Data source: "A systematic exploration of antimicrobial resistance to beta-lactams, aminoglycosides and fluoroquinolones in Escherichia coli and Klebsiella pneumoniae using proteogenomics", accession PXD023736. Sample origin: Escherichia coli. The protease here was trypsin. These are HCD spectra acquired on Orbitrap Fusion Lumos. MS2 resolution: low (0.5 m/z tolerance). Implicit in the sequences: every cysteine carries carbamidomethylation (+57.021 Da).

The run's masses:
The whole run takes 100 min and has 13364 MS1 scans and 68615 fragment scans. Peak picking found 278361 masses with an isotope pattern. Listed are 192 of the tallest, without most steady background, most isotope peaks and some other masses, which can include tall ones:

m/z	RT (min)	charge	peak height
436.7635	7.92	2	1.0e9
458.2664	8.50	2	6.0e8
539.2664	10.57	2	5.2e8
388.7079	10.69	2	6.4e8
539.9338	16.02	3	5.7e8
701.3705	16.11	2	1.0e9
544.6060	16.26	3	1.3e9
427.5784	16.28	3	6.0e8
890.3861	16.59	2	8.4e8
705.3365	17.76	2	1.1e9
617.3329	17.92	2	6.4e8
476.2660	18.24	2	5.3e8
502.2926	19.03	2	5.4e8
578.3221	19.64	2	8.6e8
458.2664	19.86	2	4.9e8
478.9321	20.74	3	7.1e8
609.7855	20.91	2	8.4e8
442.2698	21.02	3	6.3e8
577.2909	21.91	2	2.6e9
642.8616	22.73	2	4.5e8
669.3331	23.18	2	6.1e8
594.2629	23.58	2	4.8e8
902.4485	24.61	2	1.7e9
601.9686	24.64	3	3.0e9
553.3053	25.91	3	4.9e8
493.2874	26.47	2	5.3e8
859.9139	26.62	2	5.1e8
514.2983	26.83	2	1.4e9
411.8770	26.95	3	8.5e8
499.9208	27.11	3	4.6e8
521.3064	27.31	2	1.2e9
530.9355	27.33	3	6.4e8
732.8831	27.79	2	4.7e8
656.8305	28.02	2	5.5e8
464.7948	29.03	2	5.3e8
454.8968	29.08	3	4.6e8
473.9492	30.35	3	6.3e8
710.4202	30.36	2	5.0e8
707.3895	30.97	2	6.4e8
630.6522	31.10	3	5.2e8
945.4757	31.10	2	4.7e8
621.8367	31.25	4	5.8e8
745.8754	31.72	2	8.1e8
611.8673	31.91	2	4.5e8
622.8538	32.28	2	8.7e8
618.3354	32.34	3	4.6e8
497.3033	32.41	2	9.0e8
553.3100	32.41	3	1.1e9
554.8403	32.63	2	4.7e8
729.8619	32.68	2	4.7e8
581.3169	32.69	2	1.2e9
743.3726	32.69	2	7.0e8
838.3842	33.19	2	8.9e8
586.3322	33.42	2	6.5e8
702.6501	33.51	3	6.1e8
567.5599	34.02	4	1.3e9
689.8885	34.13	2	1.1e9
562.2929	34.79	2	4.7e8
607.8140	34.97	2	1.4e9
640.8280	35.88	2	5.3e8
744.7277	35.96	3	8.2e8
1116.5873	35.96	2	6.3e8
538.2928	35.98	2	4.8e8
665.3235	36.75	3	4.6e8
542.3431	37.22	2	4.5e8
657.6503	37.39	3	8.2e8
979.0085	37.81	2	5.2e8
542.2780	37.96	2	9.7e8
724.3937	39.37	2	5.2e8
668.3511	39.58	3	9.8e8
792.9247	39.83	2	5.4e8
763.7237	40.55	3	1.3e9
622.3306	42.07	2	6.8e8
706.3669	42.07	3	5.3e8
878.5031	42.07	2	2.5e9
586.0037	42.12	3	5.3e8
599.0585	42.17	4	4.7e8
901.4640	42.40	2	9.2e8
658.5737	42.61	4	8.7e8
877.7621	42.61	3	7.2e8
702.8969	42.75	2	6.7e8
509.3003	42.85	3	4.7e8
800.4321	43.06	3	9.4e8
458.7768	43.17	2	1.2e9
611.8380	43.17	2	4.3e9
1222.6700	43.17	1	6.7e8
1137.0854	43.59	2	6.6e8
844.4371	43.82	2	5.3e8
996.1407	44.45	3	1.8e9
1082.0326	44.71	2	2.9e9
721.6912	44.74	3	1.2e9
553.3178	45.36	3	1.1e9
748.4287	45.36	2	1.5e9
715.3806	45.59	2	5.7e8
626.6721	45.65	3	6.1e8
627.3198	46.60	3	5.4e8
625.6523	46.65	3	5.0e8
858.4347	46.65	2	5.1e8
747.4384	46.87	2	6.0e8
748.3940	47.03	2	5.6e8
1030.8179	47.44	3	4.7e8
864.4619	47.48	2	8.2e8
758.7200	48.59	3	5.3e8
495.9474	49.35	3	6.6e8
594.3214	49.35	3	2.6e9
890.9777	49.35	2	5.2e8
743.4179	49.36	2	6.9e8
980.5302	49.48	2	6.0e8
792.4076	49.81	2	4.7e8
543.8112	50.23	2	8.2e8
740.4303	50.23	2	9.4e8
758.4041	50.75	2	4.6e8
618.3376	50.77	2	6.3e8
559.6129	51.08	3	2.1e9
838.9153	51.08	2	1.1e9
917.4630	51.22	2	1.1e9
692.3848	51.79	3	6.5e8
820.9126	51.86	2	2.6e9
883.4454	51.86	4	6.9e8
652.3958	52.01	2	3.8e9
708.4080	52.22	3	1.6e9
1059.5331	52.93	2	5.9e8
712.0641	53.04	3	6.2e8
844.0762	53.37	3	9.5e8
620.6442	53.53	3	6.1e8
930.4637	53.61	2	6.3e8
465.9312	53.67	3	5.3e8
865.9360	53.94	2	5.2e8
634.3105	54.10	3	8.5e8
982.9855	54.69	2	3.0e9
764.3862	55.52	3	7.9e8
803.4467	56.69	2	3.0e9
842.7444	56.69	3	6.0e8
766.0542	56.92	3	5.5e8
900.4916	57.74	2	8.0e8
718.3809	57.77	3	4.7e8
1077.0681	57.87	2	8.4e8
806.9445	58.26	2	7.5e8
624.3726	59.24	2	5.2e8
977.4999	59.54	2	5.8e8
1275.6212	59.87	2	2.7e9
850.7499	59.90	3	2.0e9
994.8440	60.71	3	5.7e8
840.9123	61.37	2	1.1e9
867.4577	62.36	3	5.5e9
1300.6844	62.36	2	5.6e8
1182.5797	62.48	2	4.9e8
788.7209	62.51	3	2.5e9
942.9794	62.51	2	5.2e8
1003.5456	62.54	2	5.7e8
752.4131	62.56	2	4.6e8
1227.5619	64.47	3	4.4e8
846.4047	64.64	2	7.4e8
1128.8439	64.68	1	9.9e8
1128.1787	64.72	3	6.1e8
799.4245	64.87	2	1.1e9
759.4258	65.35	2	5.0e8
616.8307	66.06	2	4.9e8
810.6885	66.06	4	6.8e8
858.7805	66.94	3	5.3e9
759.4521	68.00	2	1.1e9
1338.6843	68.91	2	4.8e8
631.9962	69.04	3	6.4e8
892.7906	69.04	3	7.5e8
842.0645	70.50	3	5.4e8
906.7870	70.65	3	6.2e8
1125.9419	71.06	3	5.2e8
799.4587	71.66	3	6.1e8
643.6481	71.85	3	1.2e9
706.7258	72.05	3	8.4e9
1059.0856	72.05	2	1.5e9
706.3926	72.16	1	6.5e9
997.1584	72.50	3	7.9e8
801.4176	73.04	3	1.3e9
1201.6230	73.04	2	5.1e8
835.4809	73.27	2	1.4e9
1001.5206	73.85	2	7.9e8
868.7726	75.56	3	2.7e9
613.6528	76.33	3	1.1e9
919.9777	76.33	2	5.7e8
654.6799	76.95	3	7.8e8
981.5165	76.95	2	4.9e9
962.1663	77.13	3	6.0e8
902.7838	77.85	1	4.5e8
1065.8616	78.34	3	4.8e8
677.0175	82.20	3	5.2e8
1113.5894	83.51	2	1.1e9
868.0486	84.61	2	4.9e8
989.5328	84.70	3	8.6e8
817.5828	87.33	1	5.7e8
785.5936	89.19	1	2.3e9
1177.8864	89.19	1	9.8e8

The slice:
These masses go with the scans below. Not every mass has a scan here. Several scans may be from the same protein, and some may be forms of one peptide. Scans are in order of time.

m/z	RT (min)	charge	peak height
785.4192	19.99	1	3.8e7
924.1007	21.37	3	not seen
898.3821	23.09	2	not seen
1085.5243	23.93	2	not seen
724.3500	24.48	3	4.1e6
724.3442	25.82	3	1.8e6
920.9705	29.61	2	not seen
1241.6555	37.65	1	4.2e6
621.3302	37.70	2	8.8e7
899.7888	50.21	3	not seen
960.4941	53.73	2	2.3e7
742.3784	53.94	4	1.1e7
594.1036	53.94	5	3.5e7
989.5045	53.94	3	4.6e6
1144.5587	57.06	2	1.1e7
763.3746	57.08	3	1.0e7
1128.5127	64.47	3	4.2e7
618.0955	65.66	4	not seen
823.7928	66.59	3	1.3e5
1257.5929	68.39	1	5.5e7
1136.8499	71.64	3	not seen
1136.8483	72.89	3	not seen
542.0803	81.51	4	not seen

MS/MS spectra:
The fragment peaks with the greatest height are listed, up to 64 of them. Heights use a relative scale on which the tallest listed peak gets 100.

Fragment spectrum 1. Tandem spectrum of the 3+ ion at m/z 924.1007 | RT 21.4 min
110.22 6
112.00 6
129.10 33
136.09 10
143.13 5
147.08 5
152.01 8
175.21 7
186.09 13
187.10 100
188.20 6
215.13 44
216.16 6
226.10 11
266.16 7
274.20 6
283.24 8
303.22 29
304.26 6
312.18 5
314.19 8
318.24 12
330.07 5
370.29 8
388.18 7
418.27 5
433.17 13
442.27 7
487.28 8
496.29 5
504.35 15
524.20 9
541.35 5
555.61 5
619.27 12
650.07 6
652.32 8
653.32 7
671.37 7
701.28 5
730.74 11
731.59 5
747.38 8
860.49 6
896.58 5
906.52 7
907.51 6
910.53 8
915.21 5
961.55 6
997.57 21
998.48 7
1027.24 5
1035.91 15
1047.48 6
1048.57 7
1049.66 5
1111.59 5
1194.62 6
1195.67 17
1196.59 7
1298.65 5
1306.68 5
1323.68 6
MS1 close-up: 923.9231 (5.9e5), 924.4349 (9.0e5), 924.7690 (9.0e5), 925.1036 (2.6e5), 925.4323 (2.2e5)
Fragment ions: y_1 +K (147.08); y_3 +GN (318.24); y_4 +N(+0.98) (433.17); y_5 +A (504.35); y_6 +D (619.27); y_7 +K (747.38); y_8 +Y (910.53); y_9 +S (997.57); y_12 +GMI (1298.65); y_19++ (1035.91); b_2 +TI (215.13); b_3 +V (314.19); b_7 (701.28); y_1-H2O (129.10); y_5-NH3 (487.28); y_18-H2O+++ (652.32); a_2 (187.10); immonium Y (136.09); y_9 isotope (998.48)
ID: TIVSDGKPQTDNDTGMISYKDAN(+0.98)GNK
Confidence in the match: fairly high
Not ruled out: none
Source protein: Uncharacterized lipoprotein YgdI (ygdI, P65292)

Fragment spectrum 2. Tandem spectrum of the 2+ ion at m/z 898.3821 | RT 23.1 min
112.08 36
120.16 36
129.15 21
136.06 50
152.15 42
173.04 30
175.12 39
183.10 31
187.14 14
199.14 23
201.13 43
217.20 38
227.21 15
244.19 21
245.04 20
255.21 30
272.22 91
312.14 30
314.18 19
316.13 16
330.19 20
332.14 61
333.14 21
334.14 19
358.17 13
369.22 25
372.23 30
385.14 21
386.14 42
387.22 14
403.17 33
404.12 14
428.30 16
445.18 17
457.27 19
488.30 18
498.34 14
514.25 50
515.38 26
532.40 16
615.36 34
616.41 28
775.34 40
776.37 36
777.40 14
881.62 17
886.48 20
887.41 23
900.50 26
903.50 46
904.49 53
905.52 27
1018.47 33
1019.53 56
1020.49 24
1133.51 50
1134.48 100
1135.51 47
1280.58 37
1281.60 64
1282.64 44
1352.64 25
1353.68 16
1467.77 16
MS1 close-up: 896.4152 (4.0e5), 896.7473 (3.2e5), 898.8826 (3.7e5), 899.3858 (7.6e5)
Fragment ions: y_1 +R (175.12); y_2 +P (272.22); y_3 +N (386.14); y_4 +A (457.27); y_5 +G (514.25); y_6 +T (615.36); y_7 +C (775.34); y_8 +Q (903.50); y_9 +D (1018.47); y_10 +D (1133.51); y_11 +F (1280.58); b_2 +LS (201.13); b_3 +E (330.19); b_4 +D (445.18); y_2-NH3 (255.21); y_3-NH3 (369.22); y_8-NH3 (886.48); b_2-H2O (183.10); b_3-H2O (312.14); b_5-H2O (498.34); a_2 (173.04); a_5 (488.30); immonium F (120.16); y_3 isotope (387.22)
ID: LSEDAFDDQCTGANPR
Confidence in the match: high
Not ruled out: none
Source protein: Bifunctional aldehyde-alcohol dehydrogenase AdhE (adhE, P0A9Q8)

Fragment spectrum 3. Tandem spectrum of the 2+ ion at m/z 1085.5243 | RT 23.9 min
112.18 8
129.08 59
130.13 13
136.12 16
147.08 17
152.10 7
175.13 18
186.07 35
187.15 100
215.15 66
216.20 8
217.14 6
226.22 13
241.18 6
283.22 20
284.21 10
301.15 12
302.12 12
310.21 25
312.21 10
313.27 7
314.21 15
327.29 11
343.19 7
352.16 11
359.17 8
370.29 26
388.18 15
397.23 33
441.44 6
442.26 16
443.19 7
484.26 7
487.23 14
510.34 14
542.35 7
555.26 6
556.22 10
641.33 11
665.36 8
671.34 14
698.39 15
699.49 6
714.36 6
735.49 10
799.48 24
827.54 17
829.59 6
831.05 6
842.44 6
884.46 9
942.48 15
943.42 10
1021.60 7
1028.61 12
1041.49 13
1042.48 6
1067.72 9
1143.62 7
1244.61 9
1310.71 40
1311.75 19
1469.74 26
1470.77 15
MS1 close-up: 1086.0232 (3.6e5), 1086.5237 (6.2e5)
Against scan 1, the neutral mass is about 600.25 Da lighter. Recurring here: scan 1's b_2, b_3 and y_1. Moved by the same mass, divided by the ion's charge: scan 1's y_8 to 310.21 (y_2 here), y_9 to 397.23 (y_3 here), y_12 to 698.39 (y_6 here), y_19++ to 735.49 (y_13++ here).
Fragment ions: y_1 +K (147.08); y_2 +Y (310.21); y_3 +S (397.23); y_4 +I (510.34); y_5 +M (641.33); y_6 +G (698.39); y_7 +T (799.48); y_9 +ND (1028.61); y_10 +D (1143.62); y_11 +T (1244.61); y_13 +PQ (1469.74); y_13++ (735.49); b_2 +TI (215.15); b_3 +V (314.21); b_16++ (831.05); y_1-H2O (129.08); b_6-H2O (555.26); a_2 (187.15); immonium Y (136.12); y_6 isotope (699.49); y_13 isotope (1470.77)
ID: TIVSDGKPQTDNDTGMISYK
Confidence in the match: high
Not ruled out: none
Source protein: Uncharacterized lipoprotein YgdI (ygdI, P65292)

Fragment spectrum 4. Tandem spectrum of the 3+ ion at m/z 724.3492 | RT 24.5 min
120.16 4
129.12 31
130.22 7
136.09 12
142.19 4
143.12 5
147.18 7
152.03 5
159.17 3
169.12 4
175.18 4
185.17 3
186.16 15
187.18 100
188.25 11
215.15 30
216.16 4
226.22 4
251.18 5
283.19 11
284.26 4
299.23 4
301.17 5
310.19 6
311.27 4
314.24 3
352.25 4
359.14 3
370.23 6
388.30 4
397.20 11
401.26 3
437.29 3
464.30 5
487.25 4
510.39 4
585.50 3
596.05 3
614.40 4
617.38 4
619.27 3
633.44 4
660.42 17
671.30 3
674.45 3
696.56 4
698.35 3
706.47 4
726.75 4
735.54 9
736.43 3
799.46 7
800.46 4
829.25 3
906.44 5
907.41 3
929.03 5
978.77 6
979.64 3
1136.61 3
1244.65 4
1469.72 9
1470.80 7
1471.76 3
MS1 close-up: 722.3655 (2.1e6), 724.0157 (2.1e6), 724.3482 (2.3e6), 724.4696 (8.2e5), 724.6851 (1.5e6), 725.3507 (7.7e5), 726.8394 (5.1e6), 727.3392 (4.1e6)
Fragment ions: y_1 +K (147.18); y_2 +Y (310.19); y_3 +S (397.20); y_4 +I (510.39); y_6 +GM (698.35); y_11 (1244.65); y_13 +PQ (1469.72); y_13++ (735.54); y_17++ (929.03); b_2 +TI (215.15); b_3 +V (314.24); b_4 +S (401.26); y_1-H2O (129.12); a_2 (187.18); immonium Y (136.09); y_13 isotope (1470.80)
ID: TIVSDGKPQTDNDTGMISYK selected as M+1
Confidence in the match: fairly high
Not ruled out: none
Source protein: Uncharacterized lipoprotein YgdI (ygdI, P65292)

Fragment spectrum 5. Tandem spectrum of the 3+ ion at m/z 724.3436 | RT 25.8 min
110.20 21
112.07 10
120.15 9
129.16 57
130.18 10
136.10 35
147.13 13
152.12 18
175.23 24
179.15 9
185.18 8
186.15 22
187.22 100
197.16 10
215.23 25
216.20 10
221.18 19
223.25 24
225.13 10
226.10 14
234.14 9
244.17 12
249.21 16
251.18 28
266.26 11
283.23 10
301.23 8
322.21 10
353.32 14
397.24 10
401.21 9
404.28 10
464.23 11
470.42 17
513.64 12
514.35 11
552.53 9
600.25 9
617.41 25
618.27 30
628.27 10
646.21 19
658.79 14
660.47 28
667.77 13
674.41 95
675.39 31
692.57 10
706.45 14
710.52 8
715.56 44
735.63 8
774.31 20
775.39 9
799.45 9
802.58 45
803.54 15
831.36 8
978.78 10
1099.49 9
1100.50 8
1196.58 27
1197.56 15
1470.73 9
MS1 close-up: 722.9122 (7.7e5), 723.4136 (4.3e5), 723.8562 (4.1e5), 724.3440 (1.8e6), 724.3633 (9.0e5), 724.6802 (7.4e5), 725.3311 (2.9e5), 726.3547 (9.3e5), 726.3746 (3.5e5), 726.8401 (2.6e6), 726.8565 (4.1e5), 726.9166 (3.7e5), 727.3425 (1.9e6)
Compared with scan 3, the neutral mass is about 0.97 Da heavier. The peaks in common include that scan's b_2, b_16++, y_1, y_3, y_7 and y_13++.
Fragment ions: y_1 +K (147.13); y_3 +SY (397.24); y_7 (799.45); y_13 (1470.73); y_13++ (735.63); y_18++ (978.78); b_2 +TI (215.23); b_4 +VS (401.21); b_10++ (514.35); b_16++ (831.36); y_1-H2O (129.16); b_2-H2O (197.16); a_2 (187.22); immonium Y (136.10)
ID: TIVSDGKPQTDN(+0.98)DTGMISYK
Confidence in the match: low
Not ruled out: TIVSDGKPQ(+0.98)TDNDTGMISYK, very low
Source protein: Uncharacterized lipoprotein YgdI (ygdI, P65292)

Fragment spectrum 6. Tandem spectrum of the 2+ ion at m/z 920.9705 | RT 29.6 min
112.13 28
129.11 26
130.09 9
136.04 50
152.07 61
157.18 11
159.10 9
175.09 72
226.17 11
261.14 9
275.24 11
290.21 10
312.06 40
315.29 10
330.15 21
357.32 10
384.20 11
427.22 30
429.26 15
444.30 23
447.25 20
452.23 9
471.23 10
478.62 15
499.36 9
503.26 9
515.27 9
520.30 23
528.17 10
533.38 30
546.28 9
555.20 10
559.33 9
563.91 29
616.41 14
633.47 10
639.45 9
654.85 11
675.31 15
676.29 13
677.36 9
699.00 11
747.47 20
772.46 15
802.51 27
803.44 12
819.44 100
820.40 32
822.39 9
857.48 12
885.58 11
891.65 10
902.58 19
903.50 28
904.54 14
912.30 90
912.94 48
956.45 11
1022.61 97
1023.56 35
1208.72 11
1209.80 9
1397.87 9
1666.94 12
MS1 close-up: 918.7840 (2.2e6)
Fragment ions: y_1 +R (175.09); y_2 +D (290.21); y_4 +PG (444.30); y_5 +A (515.27); y_8 +GLS (772.46); y_9 +L (885.58); y_10 +H (1022.61); y_12 +AD (1208.72); b_4 (520.30); b_5 +I (633.47); b_7 +AD (819.44); b_8 +H (956.45); b_10++ +LG (563.91); b_13 +LSA (1397.87); b_16 +PGD (1666.94); y_1-H2O (157.18); y_3-NH3 (330.15); y_4-NH3 (427.22); b_4-NH3 (503.26); b_5-NH3 (616.41); b_7-NH3 (802.51); a_1 (129.11); parent-H2O++ (912.30); parent-NH3++ (912.94); immonium Y (136.04); b_7-NH3 isotope (803.44); b_7 isotope (820.40); y_10 isotope (1023.56); y_12 isotope (1209.80)
ID: RYAEIADHLGLSAPGDR
Confidence in the match: high
Not ruled out: none
Source protein: Bifunctional aldehyde-alcohol dehydrogenase AdhE (adhE, P0A9Q8)

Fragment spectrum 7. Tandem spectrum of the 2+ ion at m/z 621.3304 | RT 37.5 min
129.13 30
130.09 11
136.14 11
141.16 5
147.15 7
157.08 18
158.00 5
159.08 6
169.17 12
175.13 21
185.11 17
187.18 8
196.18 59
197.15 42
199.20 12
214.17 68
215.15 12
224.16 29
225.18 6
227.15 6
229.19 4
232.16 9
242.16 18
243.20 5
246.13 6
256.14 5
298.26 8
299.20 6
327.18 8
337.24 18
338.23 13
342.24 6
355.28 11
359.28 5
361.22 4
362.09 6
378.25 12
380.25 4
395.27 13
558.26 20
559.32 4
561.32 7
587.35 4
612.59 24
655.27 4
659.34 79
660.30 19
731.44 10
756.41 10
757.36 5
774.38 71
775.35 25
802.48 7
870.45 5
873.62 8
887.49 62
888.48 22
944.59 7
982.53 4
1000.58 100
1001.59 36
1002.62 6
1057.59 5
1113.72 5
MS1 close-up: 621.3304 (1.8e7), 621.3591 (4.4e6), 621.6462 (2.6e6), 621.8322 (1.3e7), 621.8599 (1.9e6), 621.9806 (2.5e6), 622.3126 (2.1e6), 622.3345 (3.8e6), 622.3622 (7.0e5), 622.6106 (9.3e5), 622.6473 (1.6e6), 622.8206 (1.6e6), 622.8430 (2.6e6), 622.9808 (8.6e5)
Fragment ions: y_1 +R (175.13); y_2 +G (232.16); y_3 +Y (395.27); y_4 +Y (558.26); y_5 +T (659.34); y_6 +D (774.38); y_7 +L (887.49); y_8 +L (1000.58); y_9 +I (1113.72); b_2 +QI (242.16); b_3 +L (355.28); y_1-H2O (157.08); y_3-NH3 (378.25); y_6-H2O (756.41); y_7-NH3 (870.45); b_2-H2O (224.16); b_3-H2O (337.24); a_3 (327.18); a_2 or y_2-H2O (214.17); parent-H2O++ (612.59); immonium Y (136.14); y_4 isotope (559.32); y_5 isotope (660.30); y_6 isotope (775.35); y_7 isotope (888.48); y_8 isotope (1001.59)
ID: QILLDTYYGR
Confidence in the match: high
Not ruled out: none
Source protein: Bifunctional aldehyde-alcohol dehydrogenase AdhE (adhE, P0A9Q8)

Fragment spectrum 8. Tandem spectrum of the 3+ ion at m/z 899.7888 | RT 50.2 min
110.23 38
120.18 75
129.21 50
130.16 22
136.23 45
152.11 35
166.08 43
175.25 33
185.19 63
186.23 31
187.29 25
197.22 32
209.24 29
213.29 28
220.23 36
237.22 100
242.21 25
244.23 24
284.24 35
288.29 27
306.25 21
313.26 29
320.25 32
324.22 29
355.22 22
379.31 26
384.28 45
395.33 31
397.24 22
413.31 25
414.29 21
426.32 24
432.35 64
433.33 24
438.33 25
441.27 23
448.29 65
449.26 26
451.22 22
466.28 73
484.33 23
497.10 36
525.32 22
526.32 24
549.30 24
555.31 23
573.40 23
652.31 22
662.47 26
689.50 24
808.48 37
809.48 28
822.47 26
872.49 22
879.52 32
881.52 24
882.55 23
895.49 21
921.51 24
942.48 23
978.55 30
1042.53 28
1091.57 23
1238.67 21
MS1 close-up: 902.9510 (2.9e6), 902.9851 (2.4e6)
Fragment ions: y_2 +HK (284.24); y_3 +A (355.22); y_9 (1042.53); b_2 +VH (237.22); b_3 +S (324.22); b_4 +A (395.33); b_5 +A (466.28); b_9 (808.48); b_10 +I (921.51); y_1-H2O (129.21); y_4-H2O (484.33); b_3-H2O (306.25); b_5-H2O (448.29); b_6-H2O (549.30); b_7-H2O (662.47); b_15-H2O++ (689.50); a_2 (209.24); a_5 (438.33); immonium H (110.23); immonium F (120.18); b_5-H2O isotope (449.26)
ID: VHSAATIAGIAFANAFLGVCHSM(+15.99)AHK
Confidence in the match: fairly high
Not ruled out: none
Source protein: Bifunctional aldehyde-alcohol dehydrogenase AdhE (adhE, P0A9Q8)

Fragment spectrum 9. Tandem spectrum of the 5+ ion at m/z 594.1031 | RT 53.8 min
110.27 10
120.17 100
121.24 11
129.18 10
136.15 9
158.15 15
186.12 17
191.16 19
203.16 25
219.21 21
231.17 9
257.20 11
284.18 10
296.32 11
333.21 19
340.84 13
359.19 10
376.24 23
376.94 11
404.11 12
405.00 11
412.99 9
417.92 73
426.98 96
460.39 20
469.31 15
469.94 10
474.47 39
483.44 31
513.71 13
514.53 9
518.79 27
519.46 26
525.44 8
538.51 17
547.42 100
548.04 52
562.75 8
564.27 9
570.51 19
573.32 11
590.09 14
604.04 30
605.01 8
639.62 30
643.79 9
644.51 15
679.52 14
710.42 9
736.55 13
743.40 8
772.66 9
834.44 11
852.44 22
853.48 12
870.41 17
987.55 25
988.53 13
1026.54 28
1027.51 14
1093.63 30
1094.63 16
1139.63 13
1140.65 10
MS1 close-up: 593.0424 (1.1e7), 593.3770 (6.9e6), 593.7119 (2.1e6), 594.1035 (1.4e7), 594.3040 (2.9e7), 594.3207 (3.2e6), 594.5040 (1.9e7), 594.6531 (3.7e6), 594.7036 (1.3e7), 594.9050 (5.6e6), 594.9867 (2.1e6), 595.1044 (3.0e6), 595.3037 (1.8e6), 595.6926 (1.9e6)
Fragment ions: y_2 +HK (284.18); y_5 +SMA (573.32); y_6 +H (710.42); y_7 +C (870.41); y_9 +GV (1026.54); y_10 +L (1139.63); y_10++ (570.51); y_12++ +AF (679.52); y_13++ +N (736.55); y_15+++ +FA (564.27); b_6++ (340.84); b_7++ +A (376.24); b_8 +T (852.44); b_8++ (426.98); b_9++ +I (483.44); b_10++ +A (518.79); b_11 +G (1093.63); b_11++ (547.42); b_12++ +I (604.04); b_13++ +A (639.62); y_1-H2O (129.18); y_4-NH3 (469.31); b_8-H2O (834.44); immonium H (110.27); immonium F (120.17); b_8 isotope (853.48); y_9 isotope (1027.51); b_11 isotope (1094.63); y_10 isotope (1140.65)
ID: ERVHSAATIAGIAFANAFLGVCHSMAHK
Confidence in the match: high
Not ruled out: none
Source protein: Bifunctional aldehyde-alcohol dehydrogenase AdhE (adhE, P0A9Q8)

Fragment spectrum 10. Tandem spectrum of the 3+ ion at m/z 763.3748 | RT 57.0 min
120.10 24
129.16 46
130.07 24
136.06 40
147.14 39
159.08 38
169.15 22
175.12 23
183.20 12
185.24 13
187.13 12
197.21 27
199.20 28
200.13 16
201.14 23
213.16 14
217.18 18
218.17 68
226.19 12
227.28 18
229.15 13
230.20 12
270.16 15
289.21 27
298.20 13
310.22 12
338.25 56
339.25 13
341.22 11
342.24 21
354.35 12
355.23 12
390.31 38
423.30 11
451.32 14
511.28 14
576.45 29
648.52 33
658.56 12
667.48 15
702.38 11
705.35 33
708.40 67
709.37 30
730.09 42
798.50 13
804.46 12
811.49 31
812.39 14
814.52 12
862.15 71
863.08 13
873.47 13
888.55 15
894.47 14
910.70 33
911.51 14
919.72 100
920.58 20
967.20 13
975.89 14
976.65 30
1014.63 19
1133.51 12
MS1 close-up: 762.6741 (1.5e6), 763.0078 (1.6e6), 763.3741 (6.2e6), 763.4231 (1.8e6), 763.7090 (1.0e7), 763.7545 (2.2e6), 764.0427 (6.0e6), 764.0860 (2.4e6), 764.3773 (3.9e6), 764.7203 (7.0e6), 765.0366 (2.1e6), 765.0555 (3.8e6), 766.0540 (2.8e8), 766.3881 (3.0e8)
Fragment ions: y_1 +K (147.14); y_2 +A (218.17); y_3 +A (289.21); y_4 +T (390.31); y_6 +GE (576.45); y_7 +E (705.35); y_8 +V (804.46); y_12++ (648.52); y_13++ +Y (730.09); y_14++ +Y (811.49); y_15++ +T (862.15); y_16++ +D (919.72); y_17++ +L (975.89); b_3 +(-17.03)-QIL (338.25); b_4 +L (451.32); b_6 +DT (667.48); y_1-H2O (129.16); y_2-NH3 (201.14); a_2 (197.21); a_3 (310.22); a_4 (423.30); immonium Y (136.06)
ID: (-17.03)-QILLDTYYGRDYVEGETAAK
Confidence in the match: high
Not ruled out: none
Source protein: Bifunctional aldehyde-alcohol dehydrogenase AdhE (adhE, P0A9Q8)

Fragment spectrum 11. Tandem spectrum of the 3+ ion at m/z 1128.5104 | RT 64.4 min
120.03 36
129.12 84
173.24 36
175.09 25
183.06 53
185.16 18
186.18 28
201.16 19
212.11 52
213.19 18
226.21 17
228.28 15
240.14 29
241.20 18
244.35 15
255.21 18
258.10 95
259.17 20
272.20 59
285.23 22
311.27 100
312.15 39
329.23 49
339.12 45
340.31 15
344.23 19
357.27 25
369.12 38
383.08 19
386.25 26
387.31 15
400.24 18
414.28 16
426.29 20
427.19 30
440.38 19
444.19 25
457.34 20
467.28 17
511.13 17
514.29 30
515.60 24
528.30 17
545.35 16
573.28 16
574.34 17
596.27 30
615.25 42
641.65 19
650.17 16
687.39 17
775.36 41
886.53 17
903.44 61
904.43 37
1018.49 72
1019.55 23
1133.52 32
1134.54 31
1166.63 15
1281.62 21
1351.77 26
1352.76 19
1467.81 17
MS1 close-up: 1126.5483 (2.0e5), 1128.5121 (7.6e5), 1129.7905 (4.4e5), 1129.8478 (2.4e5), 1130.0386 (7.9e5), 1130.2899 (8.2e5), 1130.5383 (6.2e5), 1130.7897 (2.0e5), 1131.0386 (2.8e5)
Fragment ions: y_1 +R (175.09); y_2 +P (272.20); y_3 +N (386.25); y_4 +A (457.34); y_5 +G (514.29); y_6 +T (615.25); y_7 +C (775.36); y_8 +Q (903.44); y_9 +D (1018.49); y_10 +D (1133.52); b_2 +EA (201.16); b_3 +G (258.10); b_4 +V (357.27); y_2-NH3 (255.21); b_2-H2O (183.06); b_3-H2O (240.14); b_4-H2O (339.12); b_5-H2O (467.28); b_6-H2O (596.27); a_2 (173.24); a_4 (329.23); immonium F (120.03); y_8 isotope (904.43); y_9 isotope (1019.55)
ID: EAGVQEADFLANVDKLSEDAFDDQCTGANPR selected as M+1
Confidence in the match: fairly high
Not ruled out: none
Source protein: Bifunctional aldehyde-alcohol dehydrogenase AdhE (adhE, P0A9Q8)

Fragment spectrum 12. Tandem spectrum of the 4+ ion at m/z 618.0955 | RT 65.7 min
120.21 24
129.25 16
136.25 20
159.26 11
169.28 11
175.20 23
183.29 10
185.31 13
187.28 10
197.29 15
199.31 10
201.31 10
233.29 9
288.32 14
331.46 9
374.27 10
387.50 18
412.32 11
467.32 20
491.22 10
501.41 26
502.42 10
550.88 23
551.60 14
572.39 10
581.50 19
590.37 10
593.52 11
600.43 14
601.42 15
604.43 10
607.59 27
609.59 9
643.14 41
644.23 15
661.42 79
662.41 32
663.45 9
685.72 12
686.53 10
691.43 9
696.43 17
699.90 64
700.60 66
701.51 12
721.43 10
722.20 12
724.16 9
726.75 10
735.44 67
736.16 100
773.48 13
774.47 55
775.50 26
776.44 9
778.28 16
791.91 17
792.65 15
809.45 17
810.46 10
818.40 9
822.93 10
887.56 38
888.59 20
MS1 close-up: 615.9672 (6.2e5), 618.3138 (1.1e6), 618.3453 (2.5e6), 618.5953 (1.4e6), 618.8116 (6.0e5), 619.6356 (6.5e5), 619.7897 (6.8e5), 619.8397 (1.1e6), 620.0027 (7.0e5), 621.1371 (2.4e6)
Fragment ions: y_1 +R (175.20); y_2 +I (288.32); y_4 +NV (501.41); y_5 +C (661.42); y_6 +I (774.47); y_7 +L (887.56); y_10++ +NAL (593.52); y_12++ +LA (685.72); b_2 +(+26.02)-LG (197.29); b_4 +SQ (412.32); b_6 +FH (696.43); b_7 +I (809.45); b_10++ +PHG (550.88); b_11++ +L (607.59); b_12++ +A (643.14); b_13++ +N (699.90); b_14++ +A (735.44); b_15++ +L (791.91); immonium F (120.21); y_4 isotope (502.42); y_5 isotope (662.41); y_6 isotope (775.50); b_7 isotope (810.46)
ID: (+26.02)-LGSQFHIPHGLANALLICNVIR
Confidence in the match: medium
Not ruled out: none
Source protein: Bifunctional aldehyde-alcohol dehydrogenase AdhE (adhE, P0A9Q8), if the peptide is right

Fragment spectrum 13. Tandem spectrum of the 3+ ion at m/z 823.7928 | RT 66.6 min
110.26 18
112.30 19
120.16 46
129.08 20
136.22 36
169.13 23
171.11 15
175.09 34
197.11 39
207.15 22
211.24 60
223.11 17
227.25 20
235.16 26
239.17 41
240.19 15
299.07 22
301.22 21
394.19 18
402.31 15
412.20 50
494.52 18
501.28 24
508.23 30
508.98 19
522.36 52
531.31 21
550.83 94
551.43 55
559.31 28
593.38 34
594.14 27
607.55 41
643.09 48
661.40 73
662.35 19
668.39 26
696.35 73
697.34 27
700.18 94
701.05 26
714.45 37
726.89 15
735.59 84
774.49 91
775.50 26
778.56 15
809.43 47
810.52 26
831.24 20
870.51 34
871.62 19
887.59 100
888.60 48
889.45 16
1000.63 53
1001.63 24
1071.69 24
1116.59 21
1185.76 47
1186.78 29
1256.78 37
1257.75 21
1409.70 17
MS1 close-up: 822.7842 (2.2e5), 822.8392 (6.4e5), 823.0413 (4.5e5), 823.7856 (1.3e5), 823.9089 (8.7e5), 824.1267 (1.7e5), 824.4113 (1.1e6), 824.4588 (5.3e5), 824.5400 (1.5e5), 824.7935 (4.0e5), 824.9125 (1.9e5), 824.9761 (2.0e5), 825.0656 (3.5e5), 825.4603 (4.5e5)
Fragment ions: y_1 +R (175.09); y_4 +NVI (501.28); y_5 +C (661.40); y_6 +I (774.49); y_7 +L (887.59); y_8 +L (1000.63); y_9 +A (1071.69); y_10 +N (1185.76); y_10++ (593.38); y_11 +A (1256.78); y_15++ (831.24); b_2 +(+26.02)-LG (197.11); b_4 +SQ (412.20); b_5 +F (559.31); b_6 +H (696.35); b_7 +I (809.43); b_10++ +PHG (550.83); b_11++ +L (607.55); b_12++ +A (643.09); b_13++ +N (700.18); b_14++ +A (735.59); y_7-NH3 (870.51); b_4-H2O (394.19); a_2 (169.13); a_5 (531.31); a_6 (668.39); b_9++ or y_14+++ (522.36); immonium F (120.16); y_5 isotope (662.35); b_6 isotope (697.34); y_6 isotope (775.50); b_7 isotope (810.52); y_7-NH3 isotope (871.62); y_7 isotope (888.60); y_8 isotope (1001.63); y_10 isotope (1186.78); y_11 isotope (1257.75)
ID: (+26.02)-LGSQFHIPHGLANALLICNVIR
Confidence in the match: fairly high
Not ruled out: none
Source protein: Bifunctional aldehyde-alcohol dehydrogenase AdhE (adhE, P0A9Q8)

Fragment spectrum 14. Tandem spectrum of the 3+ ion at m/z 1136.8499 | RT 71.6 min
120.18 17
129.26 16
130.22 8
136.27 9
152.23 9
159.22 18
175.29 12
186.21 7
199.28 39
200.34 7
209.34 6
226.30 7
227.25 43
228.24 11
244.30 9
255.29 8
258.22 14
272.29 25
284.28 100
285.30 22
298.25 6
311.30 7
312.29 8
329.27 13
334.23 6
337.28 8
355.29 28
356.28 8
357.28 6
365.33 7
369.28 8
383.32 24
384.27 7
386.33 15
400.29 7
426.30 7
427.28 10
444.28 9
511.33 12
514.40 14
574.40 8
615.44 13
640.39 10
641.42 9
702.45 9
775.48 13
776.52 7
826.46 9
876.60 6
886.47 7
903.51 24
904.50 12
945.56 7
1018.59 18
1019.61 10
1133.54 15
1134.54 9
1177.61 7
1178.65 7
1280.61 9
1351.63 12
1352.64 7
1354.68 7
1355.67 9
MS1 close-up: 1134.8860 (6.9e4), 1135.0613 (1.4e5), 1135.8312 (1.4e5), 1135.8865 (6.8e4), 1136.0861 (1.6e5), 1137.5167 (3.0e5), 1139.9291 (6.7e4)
Against scan 2, this peptide measures about 1612.78 Da heavier. Recurring here: scan 2's y_3, y_5, y_6, y_7, y_8, y_9, y_10 and y_11.
Fragment ions: y_1 +R (175.29); y_2 +P (272.29); y_3 +N (386.33); y_5 +GA (514.40); y_6 +T (615.44); y_7 +C (775.48); y_8 +Q (903.51); y_9 +D (1018.59); y_10 +D (1133.54); y_11 +F (1280.61); y_12 +A (1351.63); b_2 +(+26.02)-EA (227.25); b_3 +G (284.28); b_4 +V (383.32); b_5 +Q (511.33); b_6 +E (640.39); b_8 +AD (826.46); y_2-NH3 (255.29); y_3-NH3 (369.28); y_8-NH3 (886.47); b_2-H2O (209.34); b_4-H2O (365.33); a_2 (199.28); a_4 (355.29); a_9 (945.56); immonium F (120.18); b_4 isotope (384.27); y_7 isotope (776.52); y_8 isotope (904.50); y_9 isotope (1019.61); y_10 isotope (1134.54); y_12 isotope (1352.64)
ID: (+26.02)-EAGVQEADFLANVDKLSEDAFDDQCTGANPR
Confidence in the match: fairly high
Not ruled out: none
Source protein: Bifunctional aldehyde-alcohol dehydrogenase AdhE (adhE, P0A9Q8)

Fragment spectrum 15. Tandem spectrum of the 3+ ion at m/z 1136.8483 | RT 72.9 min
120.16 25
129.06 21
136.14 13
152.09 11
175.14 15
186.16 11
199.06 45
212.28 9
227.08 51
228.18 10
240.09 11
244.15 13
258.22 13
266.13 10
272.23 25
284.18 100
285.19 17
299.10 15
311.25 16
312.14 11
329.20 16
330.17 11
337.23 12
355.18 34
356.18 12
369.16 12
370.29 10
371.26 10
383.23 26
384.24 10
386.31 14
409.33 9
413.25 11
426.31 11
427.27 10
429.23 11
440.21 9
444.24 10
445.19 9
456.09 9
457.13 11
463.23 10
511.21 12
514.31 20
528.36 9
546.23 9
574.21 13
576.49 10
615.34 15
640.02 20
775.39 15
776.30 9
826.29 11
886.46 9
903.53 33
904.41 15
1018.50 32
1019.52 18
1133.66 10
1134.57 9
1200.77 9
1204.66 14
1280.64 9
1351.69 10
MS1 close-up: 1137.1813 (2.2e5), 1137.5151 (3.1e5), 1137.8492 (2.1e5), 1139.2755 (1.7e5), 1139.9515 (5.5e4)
The same precursor as scan 14. Recurring here: that scan's y_3, y_5, y_6, y_7, y_8, y_9, y_11 and y_12.
Fragment ions: y_1 +R (175.14); y_2 +P (272.23); y_3 +N (386.31); y_5 +GA (514.31); y_6 +T (615.34); y_7 +C (775.39); y_8 +Q (903.53); y_9 +D (1018.50); y_11 +FD (1280.64); y_12 +A (1351.69); b_2 +(+26.02)-EA (227.08); b_3 +G (284.18); b_4 +V (383.23); b_5 +Q (511.21); b_8 +EAD (826.29); y_8-NH3 (886.46); b_3-H2O (266.13); a_2 (199.06); a_4 (355.18); immonium F (120.16); y_7 isotope (776.30); y_8 isotope (904.41); y_9 isotope (1019.52)
ID: (+26.02)-EAGVQEADFLANVDKLSEDAFDDQCTGANPR
Confidence in the match: fairly high
Not ruled out: none
Source protein: Bifunctional aldehyde-alcohol dehydrogenase AdhE (adhE, P0A9Q8)

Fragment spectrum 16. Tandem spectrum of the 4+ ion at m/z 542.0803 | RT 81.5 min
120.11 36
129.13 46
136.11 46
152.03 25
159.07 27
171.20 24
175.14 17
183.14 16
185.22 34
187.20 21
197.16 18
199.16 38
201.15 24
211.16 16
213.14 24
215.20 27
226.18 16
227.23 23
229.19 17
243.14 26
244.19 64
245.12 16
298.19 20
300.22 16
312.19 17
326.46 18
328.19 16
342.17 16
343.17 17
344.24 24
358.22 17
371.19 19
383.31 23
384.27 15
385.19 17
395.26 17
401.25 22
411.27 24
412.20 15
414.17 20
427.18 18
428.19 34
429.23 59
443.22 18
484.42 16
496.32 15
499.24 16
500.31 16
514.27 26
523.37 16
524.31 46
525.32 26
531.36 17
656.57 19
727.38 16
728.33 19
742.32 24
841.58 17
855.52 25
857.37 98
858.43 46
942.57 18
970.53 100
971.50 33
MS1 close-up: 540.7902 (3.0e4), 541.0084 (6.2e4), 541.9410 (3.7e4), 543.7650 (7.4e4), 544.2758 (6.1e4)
Fragment ions: y_2 +PK (244.19); y_4 +GI (414.17); y_7 +AEL (727.38); y_8 +K (855.52); y_15++ (841.58); b_2 +IE (243.14); b_3 +K (371.19); y_1-H2O (129.13); a_2 (215.20); a_3 (343.17); b_7++ or y_8++ (428.19); b_4 or b_8++ (484.42); y_12++ or y_6 (656.57); immonium W (159.07)
ID: IEKLLAWLETLKAELGIPK
Confidence in the match: high
Not ruled out: none
Source protein: Bifunctional aldehyde-alcohol dehydrogenase AdhE (adhE, P0A9Q8)

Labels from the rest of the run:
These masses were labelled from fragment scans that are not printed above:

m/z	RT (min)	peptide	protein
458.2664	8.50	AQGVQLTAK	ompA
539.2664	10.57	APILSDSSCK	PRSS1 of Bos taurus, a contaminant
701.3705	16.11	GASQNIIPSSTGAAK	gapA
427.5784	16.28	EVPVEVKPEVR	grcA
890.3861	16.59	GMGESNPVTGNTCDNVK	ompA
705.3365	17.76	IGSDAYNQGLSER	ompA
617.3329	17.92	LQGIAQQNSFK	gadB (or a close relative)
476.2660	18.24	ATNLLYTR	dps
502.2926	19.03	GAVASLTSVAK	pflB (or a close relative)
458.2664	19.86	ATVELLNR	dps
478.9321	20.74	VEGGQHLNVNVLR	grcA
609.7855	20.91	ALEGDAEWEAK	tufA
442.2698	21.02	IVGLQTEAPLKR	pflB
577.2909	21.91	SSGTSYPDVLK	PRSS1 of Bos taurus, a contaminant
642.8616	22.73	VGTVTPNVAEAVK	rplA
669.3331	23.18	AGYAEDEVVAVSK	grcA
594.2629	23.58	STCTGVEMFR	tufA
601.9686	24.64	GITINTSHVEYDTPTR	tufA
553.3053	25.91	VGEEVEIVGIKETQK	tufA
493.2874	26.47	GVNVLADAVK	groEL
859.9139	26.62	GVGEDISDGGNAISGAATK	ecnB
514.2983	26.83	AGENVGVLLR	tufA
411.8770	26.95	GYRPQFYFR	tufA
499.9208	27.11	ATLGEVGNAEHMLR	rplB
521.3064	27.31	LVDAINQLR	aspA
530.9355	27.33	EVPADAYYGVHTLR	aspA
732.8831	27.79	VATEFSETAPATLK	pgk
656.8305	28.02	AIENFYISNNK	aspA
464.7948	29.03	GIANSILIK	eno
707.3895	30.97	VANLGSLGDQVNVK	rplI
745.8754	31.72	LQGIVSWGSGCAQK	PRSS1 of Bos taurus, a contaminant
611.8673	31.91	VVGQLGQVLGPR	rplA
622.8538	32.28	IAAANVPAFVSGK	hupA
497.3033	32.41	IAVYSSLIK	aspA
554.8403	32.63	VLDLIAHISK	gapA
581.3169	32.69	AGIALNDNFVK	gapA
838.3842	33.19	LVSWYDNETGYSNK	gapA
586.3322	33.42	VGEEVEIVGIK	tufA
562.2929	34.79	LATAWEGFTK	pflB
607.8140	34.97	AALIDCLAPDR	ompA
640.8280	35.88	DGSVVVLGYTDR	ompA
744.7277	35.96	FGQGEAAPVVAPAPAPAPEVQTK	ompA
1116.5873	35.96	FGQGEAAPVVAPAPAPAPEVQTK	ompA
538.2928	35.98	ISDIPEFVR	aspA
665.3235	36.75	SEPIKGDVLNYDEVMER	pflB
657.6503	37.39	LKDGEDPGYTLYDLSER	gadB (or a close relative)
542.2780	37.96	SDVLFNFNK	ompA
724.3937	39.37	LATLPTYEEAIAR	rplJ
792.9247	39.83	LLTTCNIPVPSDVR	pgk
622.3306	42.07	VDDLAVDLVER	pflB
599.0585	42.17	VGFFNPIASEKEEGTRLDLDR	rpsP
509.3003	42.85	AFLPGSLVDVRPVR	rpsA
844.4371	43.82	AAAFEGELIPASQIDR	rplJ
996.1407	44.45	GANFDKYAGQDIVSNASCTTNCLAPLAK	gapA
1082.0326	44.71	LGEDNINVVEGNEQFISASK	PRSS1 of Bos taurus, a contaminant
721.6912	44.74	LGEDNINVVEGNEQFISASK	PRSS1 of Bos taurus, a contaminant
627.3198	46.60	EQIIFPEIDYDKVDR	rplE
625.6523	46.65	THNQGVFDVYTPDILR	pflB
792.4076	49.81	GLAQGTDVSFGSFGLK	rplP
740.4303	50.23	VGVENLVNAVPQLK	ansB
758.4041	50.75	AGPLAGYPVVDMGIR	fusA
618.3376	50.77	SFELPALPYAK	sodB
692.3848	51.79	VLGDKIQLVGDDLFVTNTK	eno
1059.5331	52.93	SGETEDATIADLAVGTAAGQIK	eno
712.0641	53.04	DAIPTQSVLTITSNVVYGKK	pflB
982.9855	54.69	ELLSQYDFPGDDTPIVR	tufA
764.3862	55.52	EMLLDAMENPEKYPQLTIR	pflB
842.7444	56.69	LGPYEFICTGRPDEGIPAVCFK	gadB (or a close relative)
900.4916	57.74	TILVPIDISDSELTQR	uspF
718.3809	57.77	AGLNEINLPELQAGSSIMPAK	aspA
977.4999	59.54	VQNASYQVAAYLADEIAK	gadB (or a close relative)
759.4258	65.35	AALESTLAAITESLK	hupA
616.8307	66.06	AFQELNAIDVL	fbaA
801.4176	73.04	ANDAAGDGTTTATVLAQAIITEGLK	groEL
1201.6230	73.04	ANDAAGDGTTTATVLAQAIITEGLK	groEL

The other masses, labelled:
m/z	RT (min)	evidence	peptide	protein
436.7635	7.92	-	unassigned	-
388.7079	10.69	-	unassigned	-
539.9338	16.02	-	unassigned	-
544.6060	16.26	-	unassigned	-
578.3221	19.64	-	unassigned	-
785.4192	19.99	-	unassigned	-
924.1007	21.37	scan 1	TIVSDGKPQTDNDTGMISYKDAN(+0.98)GNK	ygdI
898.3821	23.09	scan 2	LSEDAFDDQCTGANPR	adhE
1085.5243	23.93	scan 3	TIVSDGKPQTDNDTGMISYK	ygdI
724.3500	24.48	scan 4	TIVSDGKPQTDNDTGMISYK selected as M+1	ygdI
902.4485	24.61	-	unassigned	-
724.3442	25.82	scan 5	TIVSDGKPQTDN(+0.98)DTGMISYK (site uncertain)	ygdI
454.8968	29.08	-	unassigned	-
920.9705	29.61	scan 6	RYAEIADHLGLSAPGDR	adhE
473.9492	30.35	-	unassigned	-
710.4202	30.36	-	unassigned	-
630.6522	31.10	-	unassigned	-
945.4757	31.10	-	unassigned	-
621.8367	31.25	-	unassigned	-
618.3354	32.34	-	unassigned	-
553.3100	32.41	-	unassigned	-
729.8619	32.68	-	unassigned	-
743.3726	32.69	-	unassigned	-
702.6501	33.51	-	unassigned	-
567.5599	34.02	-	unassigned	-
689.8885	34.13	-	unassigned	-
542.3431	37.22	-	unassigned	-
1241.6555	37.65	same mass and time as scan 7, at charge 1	QILLDTYYGR	adhE
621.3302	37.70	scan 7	QILLDTYYGR	adhE
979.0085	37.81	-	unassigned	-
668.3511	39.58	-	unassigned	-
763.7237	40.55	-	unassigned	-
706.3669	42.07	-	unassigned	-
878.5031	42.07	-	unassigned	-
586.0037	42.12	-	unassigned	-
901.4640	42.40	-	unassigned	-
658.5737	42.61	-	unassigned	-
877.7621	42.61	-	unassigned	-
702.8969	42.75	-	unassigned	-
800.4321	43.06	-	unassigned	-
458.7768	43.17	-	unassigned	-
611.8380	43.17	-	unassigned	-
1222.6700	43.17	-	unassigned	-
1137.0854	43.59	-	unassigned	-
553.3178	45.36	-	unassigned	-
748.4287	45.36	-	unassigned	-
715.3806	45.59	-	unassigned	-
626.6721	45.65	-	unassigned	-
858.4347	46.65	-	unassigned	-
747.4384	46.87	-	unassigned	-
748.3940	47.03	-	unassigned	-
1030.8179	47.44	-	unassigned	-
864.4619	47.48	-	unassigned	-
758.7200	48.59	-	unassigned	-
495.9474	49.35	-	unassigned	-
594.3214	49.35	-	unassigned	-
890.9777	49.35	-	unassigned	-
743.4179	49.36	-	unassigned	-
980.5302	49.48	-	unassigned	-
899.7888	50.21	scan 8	VHSAATIAGIAFANAFLGVCHSM(+15.99)AHK	adhE
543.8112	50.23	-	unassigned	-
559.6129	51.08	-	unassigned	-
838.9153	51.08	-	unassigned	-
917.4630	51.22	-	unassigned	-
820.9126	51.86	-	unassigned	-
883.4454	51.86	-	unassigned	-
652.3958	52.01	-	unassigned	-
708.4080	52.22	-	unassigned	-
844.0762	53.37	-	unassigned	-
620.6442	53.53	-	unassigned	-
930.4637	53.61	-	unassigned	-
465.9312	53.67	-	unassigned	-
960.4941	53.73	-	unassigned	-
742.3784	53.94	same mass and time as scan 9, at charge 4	ERVHSAATIAGIAFANAFLGVCHSMAHK	adhE
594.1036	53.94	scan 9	ERVHSAATIAGIAFANAFLGVCHSMAHK	adhE
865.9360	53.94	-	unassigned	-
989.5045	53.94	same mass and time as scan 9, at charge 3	ERVHSAATIAGIAFANAFLGVCHSMAHK	adhE
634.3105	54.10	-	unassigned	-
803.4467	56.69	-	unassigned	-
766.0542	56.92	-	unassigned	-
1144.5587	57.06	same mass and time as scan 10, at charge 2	(-17.03)-QILLDTYYGRDYVEGETAAK	adhE
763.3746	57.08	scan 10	(-17.03)-QILLDTYYGRDYVEGETAAK	adhE
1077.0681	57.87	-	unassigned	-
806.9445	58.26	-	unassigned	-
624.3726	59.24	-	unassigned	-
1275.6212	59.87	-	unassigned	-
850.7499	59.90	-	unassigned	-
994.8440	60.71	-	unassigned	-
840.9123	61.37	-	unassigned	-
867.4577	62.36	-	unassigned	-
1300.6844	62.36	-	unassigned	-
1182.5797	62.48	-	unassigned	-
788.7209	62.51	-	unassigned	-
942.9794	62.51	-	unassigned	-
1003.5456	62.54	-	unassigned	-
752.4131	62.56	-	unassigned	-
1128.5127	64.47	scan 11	EAGVQEADFLANVDKLSEDAFDDQCTGANPR selected as M+1	adhE
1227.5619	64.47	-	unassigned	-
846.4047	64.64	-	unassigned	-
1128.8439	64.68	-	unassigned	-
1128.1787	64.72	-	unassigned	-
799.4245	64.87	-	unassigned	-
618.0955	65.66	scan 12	(+26.02)-LGSQFHIPHGLANALLICNVIR (uncertain)	adhE, if the peptide is right
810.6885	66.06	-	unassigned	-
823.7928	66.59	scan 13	(+26.02)-LGSQFHIPHGLANALLICNVIR	adhE
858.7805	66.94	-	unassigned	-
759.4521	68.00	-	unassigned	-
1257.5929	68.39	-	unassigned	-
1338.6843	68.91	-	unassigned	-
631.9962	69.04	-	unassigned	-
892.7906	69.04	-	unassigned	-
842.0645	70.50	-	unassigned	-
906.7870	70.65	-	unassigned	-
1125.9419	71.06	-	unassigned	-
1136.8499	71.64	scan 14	(+26.02)-EAGVQEADFLANVDKLSEDAFDDQCTGANPR	adhE
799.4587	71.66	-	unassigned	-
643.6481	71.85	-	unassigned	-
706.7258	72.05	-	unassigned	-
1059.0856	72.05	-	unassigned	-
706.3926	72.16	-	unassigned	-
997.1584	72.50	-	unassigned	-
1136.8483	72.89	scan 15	(+26.02)-EAGVQEADFLANVDKLSEDAFDDQCTGANPR	adhE
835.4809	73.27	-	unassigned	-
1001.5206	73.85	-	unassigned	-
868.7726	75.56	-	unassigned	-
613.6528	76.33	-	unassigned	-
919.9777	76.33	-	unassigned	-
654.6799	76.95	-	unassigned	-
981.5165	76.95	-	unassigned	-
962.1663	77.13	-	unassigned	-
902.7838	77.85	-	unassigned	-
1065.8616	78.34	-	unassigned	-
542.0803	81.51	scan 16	IEKLLAWLETLKAELGIPK	adhE
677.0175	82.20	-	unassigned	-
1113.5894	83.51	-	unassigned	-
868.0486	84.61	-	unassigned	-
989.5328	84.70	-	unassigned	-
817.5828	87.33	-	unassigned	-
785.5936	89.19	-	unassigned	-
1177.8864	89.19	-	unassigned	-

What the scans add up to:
- Scans 1, 3, 4 and 5: 2 peptides of Uncharacterized lipoprotein YgdI (ygdI, P65292). These scans cover residues 34-59 of its 75 residues.
- Scans 2, 6, 7, 8, 9, 10, 11, 13, 14, 15 and 16: 9 peptides of Bifunctional aldehyde-alcohol dehydrogenase AdhE (adhE, P0A9Q8). These scans cover residues 701-750, 774-790, 795-813, 817-847 and 856-875 of its 891 residues. Scan 12 may belong here too.